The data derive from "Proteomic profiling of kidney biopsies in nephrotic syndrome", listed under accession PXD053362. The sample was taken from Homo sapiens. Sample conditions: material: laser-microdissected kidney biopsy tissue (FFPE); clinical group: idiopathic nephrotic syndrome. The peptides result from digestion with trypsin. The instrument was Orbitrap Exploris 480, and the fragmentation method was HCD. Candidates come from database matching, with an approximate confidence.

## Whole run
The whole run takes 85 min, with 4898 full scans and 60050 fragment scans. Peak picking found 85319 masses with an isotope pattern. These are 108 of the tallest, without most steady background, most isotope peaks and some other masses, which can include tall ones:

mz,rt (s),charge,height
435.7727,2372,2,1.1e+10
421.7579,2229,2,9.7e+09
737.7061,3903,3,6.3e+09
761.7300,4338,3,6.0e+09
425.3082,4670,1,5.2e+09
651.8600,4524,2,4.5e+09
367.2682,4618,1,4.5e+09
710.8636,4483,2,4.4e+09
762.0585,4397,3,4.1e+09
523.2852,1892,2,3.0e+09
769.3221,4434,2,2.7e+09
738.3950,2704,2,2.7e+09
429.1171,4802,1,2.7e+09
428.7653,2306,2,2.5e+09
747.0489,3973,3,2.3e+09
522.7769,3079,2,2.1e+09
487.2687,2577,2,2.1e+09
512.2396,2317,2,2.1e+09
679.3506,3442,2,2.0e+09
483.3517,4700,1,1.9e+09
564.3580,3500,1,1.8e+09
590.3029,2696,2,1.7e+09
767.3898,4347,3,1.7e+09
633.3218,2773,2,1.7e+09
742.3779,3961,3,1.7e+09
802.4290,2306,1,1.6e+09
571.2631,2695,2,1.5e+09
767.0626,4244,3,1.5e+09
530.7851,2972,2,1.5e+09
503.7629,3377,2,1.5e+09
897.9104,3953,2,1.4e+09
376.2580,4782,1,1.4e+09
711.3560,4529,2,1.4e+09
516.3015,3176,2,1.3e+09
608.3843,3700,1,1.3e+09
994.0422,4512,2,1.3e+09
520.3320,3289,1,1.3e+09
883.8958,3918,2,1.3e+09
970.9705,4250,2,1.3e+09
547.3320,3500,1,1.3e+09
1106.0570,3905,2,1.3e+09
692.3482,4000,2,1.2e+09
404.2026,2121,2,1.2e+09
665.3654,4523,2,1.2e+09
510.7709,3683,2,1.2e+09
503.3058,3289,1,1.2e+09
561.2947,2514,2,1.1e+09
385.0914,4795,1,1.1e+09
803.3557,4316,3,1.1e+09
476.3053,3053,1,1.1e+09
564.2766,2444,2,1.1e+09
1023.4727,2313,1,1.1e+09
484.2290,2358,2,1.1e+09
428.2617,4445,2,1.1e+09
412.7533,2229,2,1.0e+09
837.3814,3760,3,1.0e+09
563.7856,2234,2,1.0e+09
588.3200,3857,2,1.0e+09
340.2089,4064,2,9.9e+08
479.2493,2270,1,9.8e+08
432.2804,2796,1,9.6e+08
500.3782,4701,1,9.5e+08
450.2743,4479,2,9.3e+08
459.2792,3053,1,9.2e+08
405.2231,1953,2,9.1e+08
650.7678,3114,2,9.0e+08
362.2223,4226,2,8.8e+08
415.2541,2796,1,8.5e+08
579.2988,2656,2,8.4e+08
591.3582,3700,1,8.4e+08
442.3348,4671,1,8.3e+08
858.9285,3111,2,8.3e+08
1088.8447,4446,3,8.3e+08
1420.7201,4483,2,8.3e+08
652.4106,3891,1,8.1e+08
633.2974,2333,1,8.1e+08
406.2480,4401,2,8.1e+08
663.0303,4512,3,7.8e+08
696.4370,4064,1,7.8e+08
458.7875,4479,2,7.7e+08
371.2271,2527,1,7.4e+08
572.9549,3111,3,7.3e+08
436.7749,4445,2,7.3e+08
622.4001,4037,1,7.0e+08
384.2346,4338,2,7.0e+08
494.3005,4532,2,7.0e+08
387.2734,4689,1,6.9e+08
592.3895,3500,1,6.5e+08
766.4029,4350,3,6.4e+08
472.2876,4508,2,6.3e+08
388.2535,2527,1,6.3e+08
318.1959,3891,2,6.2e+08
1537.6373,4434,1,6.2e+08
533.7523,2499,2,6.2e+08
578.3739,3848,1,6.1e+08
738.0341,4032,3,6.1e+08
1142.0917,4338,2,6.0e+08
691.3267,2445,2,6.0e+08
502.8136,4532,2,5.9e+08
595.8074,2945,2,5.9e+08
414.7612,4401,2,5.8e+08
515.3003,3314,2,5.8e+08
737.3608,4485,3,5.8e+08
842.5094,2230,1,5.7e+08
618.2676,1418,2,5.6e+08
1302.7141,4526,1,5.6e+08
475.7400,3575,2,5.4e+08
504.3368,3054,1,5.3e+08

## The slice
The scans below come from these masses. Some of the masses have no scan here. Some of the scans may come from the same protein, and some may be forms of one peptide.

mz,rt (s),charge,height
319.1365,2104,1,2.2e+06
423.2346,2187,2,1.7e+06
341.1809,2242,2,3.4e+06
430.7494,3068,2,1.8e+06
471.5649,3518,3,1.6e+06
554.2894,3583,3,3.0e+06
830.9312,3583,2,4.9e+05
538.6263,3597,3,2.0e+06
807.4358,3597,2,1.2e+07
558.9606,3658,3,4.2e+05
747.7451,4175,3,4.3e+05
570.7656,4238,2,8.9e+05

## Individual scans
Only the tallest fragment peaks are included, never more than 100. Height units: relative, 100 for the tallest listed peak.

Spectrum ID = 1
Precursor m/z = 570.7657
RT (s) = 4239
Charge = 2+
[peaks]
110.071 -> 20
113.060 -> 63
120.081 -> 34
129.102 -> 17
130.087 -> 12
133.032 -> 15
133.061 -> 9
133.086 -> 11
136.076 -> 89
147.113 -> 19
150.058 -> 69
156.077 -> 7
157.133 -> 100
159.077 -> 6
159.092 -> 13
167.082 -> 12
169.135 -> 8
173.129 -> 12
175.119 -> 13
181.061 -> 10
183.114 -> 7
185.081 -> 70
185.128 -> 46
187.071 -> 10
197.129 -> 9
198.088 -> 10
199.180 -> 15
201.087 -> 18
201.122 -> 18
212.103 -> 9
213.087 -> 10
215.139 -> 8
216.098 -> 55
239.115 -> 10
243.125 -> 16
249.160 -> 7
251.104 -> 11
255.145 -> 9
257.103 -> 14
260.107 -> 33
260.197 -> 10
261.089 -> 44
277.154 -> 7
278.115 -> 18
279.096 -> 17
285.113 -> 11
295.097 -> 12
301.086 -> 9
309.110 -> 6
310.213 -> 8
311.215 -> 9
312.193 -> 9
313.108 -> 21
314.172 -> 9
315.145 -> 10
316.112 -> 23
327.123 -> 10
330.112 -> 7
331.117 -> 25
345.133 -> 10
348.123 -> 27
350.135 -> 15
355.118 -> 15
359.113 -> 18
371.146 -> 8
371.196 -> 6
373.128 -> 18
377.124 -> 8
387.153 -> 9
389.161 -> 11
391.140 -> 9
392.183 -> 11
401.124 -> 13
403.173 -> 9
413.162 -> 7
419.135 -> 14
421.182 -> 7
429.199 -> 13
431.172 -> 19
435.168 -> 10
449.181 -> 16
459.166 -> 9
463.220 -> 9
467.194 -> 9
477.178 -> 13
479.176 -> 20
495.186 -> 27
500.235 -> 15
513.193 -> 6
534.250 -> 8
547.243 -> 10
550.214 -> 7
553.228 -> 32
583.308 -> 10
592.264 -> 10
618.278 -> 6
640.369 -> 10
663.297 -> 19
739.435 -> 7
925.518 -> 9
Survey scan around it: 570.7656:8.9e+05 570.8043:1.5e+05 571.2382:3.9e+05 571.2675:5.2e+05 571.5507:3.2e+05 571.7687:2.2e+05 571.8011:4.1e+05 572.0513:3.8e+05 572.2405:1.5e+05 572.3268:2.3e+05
Best match: ALYDAELSQM [99%]
Ions assigned: 136.076 -> imm Y; 150.058 -> y1; 157.133 -> a2; 185.128 -> b2; 260.107 -> y2-H2O; 261.089 -> y2-NH3; 278.115 -> y2; 314.172 -> internal-AEL; 316.112 -> internal-DAE; 348.123 -> y3-NH3; 350.135 -> internal-YDA; 392.183 -> internal-LYD; 429.199 -> internal-DAEL; 463.220 -> b4; 479.176 -> internal-YDAE; 534.250 -> b5; 663.297 -> b6

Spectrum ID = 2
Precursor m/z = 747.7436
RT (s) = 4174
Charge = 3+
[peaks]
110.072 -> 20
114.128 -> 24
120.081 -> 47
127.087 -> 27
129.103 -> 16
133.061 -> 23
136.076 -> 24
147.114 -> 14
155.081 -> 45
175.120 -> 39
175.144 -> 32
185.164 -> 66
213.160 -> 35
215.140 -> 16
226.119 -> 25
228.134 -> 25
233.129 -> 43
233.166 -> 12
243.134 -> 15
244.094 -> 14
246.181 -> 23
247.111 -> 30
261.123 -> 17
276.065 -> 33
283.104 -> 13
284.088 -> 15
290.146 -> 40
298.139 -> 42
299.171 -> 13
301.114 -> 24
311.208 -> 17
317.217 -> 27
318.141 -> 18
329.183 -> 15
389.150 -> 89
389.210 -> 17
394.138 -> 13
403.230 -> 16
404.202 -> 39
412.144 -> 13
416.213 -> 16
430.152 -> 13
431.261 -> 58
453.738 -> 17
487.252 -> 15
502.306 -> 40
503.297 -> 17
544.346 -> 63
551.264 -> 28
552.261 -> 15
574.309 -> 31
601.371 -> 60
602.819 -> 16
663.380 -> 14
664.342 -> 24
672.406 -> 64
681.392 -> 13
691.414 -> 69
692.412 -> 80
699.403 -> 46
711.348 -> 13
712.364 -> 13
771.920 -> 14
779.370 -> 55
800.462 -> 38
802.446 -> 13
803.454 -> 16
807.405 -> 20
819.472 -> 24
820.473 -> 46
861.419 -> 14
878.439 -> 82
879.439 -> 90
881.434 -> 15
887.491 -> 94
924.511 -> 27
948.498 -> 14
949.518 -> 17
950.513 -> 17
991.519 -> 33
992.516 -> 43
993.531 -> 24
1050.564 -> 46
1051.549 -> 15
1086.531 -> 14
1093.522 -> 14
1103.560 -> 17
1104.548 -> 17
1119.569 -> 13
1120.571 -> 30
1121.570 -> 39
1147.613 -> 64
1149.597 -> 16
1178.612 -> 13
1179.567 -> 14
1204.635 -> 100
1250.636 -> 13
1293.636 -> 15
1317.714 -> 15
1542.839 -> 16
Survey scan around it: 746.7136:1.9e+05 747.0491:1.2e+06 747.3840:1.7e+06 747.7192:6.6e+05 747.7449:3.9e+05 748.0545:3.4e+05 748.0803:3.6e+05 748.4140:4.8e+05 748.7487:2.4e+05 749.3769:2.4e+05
Best match: VISTAK[Formyl]APGAIGPYSQAVLVDR [85%]
Ions assigned: 136.076 -> imm Y; 175.120 -> y1; 185.164 -> a2; 213.160 -> b2; 226.119 -> internal-APG; 290.146 -> y2; 299.171 -> internal-AK[Formyl]A; 329.183 -> internal-TAK[Formyl]; 389.210 -> y3; 416.213 -> internal-STAK[Formyl]; 502.306 -> y4; 574.309 -> y10++; 601.371 -> y5; 602.819 -> y11++; 672.406 -> y6; 681.392 -> b7-H2O; 699.403 -> b7; 771.920 -> y15++; 800.462 -> y7; 887.491 -> y8; 924.511 -> b10; 1050.564 -> y9; 1147.613 -> y10; 1204.635 -> y11; 1317.714 -> y12; 1542.839 -> y15

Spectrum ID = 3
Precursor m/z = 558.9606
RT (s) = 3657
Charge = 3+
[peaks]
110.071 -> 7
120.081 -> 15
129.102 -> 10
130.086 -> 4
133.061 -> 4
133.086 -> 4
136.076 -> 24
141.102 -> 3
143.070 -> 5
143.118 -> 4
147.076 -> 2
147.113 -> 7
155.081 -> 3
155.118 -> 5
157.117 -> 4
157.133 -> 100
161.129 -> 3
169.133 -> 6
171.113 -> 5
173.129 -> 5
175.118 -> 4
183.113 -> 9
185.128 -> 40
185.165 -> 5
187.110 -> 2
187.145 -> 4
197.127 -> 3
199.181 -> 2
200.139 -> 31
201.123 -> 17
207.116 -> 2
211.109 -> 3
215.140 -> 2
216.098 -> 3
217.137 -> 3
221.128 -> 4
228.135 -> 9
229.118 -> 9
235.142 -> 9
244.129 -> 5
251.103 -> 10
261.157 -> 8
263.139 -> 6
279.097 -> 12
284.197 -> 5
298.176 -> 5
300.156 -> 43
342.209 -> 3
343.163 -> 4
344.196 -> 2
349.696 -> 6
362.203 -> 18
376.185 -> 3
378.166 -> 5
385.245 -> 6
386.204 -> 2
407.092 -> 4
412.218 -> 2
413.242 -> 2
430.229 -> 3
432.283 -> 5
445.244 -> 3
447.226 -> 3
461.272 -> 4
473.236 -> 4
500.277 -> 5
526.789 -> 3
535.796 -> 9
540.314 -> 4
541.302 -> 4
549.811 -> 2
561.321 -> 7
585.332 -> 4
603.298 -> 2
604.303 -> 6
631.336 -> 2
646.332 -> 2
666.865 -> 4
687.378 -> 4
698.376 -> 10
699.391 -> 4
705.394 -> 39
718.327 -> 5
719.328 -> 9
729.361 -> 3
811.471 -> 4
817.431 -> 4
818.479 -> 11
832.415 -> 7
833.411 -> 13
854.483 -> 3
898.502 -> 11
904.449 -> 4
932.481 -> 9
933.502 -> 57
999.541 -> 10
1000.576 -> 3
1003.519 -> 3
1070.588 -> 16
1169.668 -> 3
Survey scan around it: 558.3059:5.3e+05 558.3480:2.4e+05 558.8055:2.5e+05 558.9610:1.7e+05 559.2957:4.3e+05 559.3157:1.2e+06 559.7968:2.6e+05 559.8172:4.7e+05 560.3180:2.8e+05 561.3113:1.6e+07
Best match: NLDYVATSIHE[Methyl]AVTK [35%]
Ions assigned: 110.071 -> imm H; 129.102 -> y1-H2O; 130.086 -> y1-NH3; 136.076 -> imm Y; 147.113 -> y1; 200.139 -> a2; 201.123 -> y4-NH3++; 211.109 -> b2-NH3; 228.135 -> b2; 343.163 -> b3; 349.696 -> y6++; 378.166 -> internal-DYV; 500.277 -> y9++; 526.789 -> y10-H2O++; 535.796 -> y10++; 561.321 -> y5; 585.332 -> y11++; 666.865 -> y12++; 698.376 -> y6; 811.471 -> y7; 898.502 -> y8; 999.541 -> y9; 1070.588 -> y10; 1169.668 -> y11

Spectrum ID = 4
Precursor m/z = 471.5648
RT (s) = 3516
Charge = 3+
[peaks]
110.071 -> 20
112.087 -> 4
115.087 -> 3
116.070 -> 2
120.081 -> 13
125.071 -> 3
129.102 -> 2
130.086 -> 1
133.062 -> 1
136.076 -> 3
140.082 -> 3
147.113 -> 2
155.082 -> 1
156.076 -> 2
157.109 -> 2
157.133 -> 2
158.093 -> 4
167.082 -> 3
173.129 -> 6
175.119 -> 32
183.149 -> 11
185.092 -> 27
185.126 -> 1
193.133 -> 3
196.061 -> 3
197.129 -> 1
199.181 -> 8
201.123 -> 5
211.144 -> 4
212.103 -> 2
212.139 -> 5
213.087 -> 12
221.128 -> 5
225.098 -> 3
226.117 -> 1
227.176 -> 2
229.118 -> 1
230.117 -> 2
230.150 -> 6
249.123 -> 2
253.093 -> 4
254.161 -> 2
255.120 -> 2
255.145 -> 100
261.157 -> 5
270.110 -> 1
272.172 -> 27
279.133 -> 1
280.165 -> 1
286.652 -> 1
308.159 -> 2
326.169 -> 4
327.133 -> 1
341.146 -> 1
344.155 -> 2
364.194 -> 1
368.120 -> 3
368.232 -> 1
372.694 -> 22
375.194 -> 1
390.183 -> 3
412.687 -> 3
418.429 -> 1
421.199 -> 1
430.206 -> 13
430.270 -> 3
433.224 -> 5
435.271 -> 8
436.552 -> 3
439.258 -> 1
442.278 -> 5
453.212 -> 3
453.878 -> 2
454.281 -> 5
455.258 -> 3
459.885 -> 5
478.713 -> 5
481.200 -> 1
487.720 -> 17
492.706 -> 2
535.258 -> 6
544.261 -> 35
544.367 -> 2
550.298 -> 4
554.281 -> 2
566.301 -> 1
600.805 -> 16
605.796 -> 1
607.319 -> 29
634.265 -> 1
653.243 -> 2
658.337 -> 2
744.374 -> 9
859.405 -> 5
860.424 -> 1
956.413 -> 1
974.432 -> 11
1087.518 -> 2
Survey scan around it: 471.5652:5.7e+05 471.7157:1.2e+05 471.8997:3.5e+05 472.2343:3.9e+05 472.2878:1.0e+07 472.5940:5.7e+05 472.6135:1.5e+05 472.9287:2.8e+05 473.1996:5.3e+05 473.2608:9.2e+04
Best match: DPLLDDHGDFIR [99%]
Ions assigned: 110.071 -> imm H; 112.087 -> imm R-NH3; 120.081 -> imm F; 157.109 -> y1-H2O; 158.093 -> y1-NH3; 175.119 -> y1; 183.149 -> internal-PL-CO; 185.092 -> a2; 199.181 -> internal-LL-CO; 201.123 -> internal-LD-CO; 211.144 -> internal-PL; 213.087 -> b2; 225.098 -> internal-DH-CO; 227.176 -> internal-LL; 229.118 -> internal-LD; 253.093 -> internal-DH; 308.159 -> b3-H2O; 326.169 -> b3; 368.120 -> internal-DDH; 372.694 -> y6++; 421.199 -> y7-H2O++; 430.206 -> y7++; 433.224 -> y11+++; 435.271 -> y3; 439.258 -> b4; 478.713 -> y8-H2O++; 481.200 -> internal-LDDH; 487.720 -> y8++; 535.258 -> y9-H2O++; 544.261 -> y9++; 550.298 -> y4; 554.281 -> b5; 600.805 -> y10++; 607.319 -> y5; 744.374 -> y6; 859.405 -> y7; 956.413 -> y8-H2O; 974.432 -> y8; 1087.518 -> y9

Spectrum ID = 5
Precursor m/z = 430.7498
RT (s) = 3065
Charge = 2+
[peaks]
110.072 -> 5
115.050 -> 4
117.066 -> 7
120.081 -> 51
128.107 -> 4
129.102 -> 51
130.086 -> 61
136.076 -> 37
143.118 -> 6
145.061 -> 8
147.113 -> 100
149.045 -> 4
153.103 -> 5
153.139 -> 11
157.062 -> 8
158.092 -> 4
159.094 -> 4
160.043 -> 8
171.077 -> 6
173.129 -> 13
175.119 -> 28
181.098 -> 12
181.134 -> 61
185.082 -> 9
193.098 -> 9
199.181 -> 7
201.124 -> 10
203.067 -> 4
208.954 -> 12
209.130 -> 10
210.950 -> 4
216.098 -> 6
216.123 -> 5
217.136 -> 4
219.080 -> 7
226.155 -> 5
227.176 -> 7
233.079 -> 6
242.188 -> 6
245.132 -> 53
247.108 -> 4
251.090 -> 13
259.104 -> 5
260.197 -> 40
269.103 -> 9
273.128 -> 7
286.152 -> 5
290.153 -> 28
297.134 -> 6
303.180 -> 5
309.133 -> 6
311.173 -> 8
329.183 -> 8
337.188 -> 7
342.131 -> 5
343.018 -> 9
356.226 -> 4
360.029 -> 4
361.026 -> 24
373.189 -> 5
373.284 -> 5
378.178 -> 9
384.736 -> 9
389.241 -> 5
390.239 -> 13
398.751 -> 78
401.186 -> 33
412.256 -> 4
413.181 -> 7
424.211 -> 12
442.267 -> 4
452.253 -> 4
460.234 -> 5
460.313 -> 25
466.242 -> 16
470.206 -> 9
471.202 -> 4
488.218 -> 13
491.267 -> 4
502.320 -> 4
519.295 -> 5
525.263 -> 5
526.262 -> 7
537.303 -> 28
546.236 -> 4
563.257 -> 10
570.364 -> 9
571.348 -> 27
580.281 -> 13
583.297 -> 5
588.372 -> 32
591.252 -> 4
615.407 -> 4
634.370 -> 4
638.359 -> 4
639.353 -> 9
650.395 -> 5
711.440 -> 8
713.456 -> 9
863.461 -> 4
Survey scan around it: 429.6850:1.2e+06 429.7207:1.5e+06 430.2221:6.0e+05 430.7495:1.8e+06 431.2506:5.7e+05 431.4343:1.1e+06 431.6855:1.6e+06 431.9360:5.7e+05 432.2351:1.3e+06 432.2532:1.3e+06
Best match: [Formyl]-MLQSIIK [45%] or [Formyl]-MLQSLLK [45%]
Ions assigned (best match): 129.102 -> y1-H2O; 130.086 -> y1-NH3; 147.113 -> y1; 160.043 -> b1; 242.188 -> y2-H2O; 245.132 -> a2; 260.197 -> y2; 273.128 -> b2; 311.173 -> internal-LQS-H2O; 329.183 -> internal-LQS; 373.189 -> a3; 373.284 -> y3; 401.186 -> b3; 442.267 -> internal-LQSI; 460.313 -> y4; 470.206 -> b4-H2O; 488.218 -> b4; 570.364 -> y5-H2O; 571.348 -> y5-NH3; 583.297 -> b5-H2O; 588.372 -> y5

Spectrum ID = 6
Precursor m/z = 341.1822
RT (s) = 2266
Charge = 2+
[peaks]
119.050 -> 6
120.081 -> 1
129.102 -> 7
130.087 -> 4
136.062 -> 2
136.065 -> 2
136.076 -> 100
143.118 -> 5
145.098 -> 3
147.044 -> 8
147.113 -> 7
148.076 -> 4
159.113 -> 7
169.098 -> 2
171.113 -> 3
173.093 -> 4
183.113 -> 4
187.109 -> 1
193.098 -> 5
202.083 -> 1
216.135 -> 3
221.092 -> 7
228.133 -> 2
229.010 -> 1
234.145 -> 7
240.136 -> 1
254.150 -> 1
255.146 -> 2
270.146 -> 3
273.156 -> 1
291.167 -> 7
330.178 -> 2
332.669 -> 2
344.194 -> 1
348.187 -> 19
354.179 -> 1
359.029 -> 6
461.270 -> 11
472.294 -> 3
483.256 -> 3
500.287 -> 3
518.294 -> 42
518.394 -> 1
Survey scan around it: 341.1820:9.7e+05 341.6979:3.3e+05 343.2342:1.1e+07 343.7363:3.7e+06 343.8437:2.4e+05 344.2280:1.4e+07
Best match: YGLGGSK [99%]
Ions assigned: 129.102 -> y1-H2O; 130.087 -> y1-NH3; 136.076 -> imm Y; 143.118 -> internal-GL-CO; 147.113 -> y1; 171.113 -> internal-GL; 193.098 -> a2; 202.083 -> internal-GGS; 216.135 -> y2-H2O; 221.092 -> b2; 228.133 -> internal-GLG; 234.145 -> y2; 273.156 -> y3-H2O; 291.167 -> y3; 330.178 -> y4-H2O; 332.669 -> precursor-NH3++; 348.187 -> y4; 461.270 -> y5; 500.287 -> y6-H2O; 518.294 -> y6

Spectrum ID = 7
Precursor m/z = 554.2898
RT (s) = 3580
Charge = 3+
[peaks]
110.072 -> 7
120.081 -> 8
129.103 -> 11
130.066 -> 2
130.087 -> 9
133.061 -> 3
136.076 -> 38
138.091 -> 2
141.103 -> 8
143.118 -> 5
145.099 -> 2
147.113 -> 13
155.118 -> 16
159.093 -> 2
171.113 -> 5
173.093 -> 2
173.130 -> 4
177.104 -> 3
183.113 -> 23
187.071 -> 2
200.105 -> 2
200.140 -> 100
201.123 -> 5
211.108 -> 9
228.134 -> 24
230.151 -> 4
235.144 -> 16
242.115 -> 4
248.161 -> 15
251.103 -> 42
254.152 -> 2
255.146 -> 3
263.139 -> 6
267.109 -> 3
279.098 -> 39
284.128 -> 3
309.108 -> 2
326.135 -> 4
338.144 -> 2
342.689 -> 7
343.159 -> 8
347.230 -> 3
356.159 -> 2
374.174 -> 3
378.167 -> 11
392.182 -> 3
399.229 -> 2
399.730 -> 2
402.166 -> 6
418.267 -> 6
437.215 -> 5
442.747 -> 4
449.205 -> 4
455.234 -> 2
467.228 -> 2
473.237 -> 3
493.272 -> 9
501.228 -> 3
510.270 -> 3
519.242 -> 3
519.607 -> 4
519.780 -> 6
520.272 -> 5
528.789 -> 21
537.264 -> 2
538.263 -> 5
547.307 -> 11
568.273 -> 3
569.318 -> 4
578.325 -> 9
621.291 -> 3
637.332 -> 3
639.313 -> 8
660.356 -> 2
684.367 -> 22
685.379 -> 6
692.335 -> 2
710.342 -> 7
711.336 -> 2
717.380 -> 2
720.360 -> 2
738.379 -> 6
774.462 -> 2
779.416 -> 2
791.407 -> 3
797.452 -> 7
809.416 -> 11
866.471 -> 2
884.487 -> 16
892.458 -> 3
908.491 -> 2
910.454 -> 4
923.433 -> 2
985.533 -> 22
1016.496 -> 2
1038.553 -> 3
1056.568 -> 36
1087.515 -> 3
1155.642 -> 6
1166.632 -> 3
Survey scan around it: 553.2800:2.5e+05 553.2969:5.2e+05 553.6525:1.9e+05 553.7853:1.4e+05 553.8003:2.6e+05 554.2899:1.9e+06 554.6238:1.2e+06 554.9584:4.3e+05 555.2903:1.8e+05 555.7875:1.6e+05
Best match: NLDYVATSIHEAVTK [99%]
Ions assigned: 110.072 -> imm H; 129.103 -> y1-H2O; 130.087 -> y1-NH3; 136.076 -> imm Y; 143.118 -> internal-VA-CO; 145.099 -> internal-AT-CO; 147.113 -> y1; 171.113 -> internal-VA; 173.093 -> internal-AT; 200.140 -> a2; 201.123 -> y4-NH3++; 211.108 -> b2-NH3; 228.134 -> b2; 230.151 -> y2-H2O; 235.144 -> internal-YV-CO; 248.161 -> y2; 251.103 -> internal-DY-CO; 263.139 -> internal-YV; 267.109 -> internal-HE; 279.098 -> internal-DY; 326.135 -> b3-NH3; 342.689 -> y6++; 343.159 -> b3; 347.230 -> y3; 378.167 -> internal-DYV; 392.182 -> internal-LDY; 399.229 -> y7++; 418.267 -> y4; 437.215 -> internal-HEAV; 442.747 -> y8++; 449.205 -> internal-DYVA; 467.228 -> internal-SIHE; 493.272 -> y9++; 519.780 -> y10-H2O++; 520.272 -> y10-NH3++; 528.789 -> y10++; 547.307 -> y5; 569.318 -> y11-H2O++; 578.325 -> y11++; 684.367 -> y6; 797.452 -> y7; 866.471 -> y8-H2O; 884.487 -> y8; 985.533 -> y9; 1038.553 -> y10-H2O; 1056.568 -> y10; 1155.642 -> y11

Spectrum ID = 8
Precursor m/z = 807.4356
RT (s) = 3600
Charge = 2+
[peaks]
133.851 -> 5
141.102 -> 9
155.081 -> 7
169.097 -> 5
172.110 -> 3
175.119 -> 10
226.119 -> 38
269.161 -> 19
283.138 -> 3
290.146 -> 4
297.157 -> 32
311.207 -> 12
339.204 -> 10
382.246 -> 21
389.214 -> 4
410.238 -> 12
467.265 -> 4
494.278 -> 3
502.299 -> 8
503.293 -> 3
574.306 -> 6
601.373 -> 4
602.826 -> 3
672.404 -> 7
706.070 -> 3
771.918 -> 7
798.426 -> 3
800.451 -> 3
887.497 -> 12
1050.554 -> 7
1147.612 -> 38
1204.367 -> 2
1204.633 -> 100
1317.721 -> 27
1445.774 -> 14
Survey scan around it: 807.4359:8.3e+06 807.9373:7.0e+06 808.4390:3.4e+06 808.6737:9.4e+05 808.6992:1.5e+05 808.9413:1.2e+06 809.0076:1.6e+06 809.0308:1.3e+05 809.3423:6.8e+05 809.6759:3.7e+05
Relative to scan 2, the neutral mass is about 627.35 Da lighter. The peaks in common include that scan's y8, y9, y10, y10++, y11, y11++, y12 and y15++. Moved by the same mass: that scan's b10 to 297.157 (b4 here).
Best match: APGAIGPYSQAVLVDR [99%]
Ions assigned: 141.102 -> a2; 155.081 -> internal-PG; 169.097 -> b2; 175.119 -> y1; 226.119 -> b3; 269.161 -> a4; 290.146 -> y2; 297.157 -> b4; 339.204 -> internal-PGAI; 382.246 -> a5; 389.214 -> y3; 410.238 -> b5; 467.265 -> b6; 502.299 -> y4; 574.306 -> y10++; 601.373 -> y5; 602.826 -> y11++; 672.404 -> y6; 771.918 -> y15++; 798.426 -> precursor-H2O++; 887.497 -> y8; 1050.554 -> y9; 1147.612 -> y10; 1204.633 -> y11; 1317.721 -> y12; 1445.774 -> y14

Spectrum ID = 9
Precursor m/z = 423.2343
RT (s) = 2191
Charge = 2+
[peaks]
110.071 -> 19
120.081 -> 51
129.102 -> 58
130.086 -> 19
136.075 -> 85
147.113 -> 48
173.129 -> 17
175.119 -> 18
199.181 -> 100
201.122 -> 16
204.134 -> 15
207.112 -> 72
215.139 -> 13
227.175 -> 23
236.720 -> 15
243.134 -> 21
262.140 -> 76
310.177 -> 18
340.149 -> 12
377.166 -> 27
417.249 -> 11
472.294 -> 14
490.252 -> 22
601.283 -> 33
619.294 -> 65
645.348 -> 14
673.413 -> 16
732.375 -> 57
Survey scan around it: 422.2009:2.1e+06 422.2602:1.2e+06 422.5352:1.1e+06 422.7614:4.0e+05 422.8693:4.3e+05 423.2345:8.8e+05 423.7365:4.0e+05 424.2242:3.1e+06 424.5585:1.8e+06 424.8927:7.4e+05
Best match: IIELDDK [99%]
Ions assigned: 129.102 -> y1-H2O; 130.086 -> y1-NH3; 147.113 -> y1; 199.181 -> a2; 215.139 -> internal-IE-CO; 227.175 -> b2; 243.134 -> internal-IE; 262.140 -> y2; 377.166 -> y3; 490.252 -> y4; 601.283 -> y5-H2O; 619.294 -> y5; 732.375 -> y6

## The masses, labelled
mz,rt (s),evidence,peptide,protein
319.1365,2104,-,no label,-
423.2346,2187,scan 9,IIELDDK,BBOX1
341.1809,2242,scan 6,YGLGGSK,"KRT6B (or a close relative), a contaminant"
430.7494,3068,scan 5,[Formyl]-MLQSIIK (I or L uncertain),MYO6 (or a close relative)
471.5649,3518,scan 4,DPLLDDHGDFIR,MYO6
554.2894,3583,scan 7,NLDYVATSIHEAVTK,GOT1
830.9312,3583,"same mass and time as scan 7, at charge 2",NLDYVATSIHEAVTK,GOT1
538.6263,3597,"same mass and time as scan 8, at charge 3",APGAIGPYSQAVLVDR,RIDA
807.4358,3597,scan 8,APGAIGPYSQAVLVDR,RIDA
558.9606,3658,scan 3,NLDYVATSIHE[Methyl]AVTK (only a guess),"GOT1, if the peptide is right"
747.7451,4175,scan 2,VISTAK[Formyl]APGAIGPYSQAVLVDR,RIDA
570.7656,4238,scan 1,ALYDAELSQM,"KRT6B (or a close relative), a contaminant"

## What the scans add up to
- Scans 1 and 6: 2 peptides of Keratin, type II cytoskeletal 6B (KRT6B, P04259), a common contaminant. These scans cover residues 62-68 and 300-309 of its 564 residues. Each could also come from a close relative.
- Scans 2 and 8: 2 peptides of 2-iminobutanoate/2-iminopropanoate deaminase (RIDA, P52758). These scans cover residues 8-29 of its 137 residues.
- Scans 4 and 5: 2 peptides of Unconventional myosin-VI (MYO6, Q9UM54). These scans cover residues 308-319 and 1288-1294 of its 1294 residues. 1 of the peptides could also come from a close relative.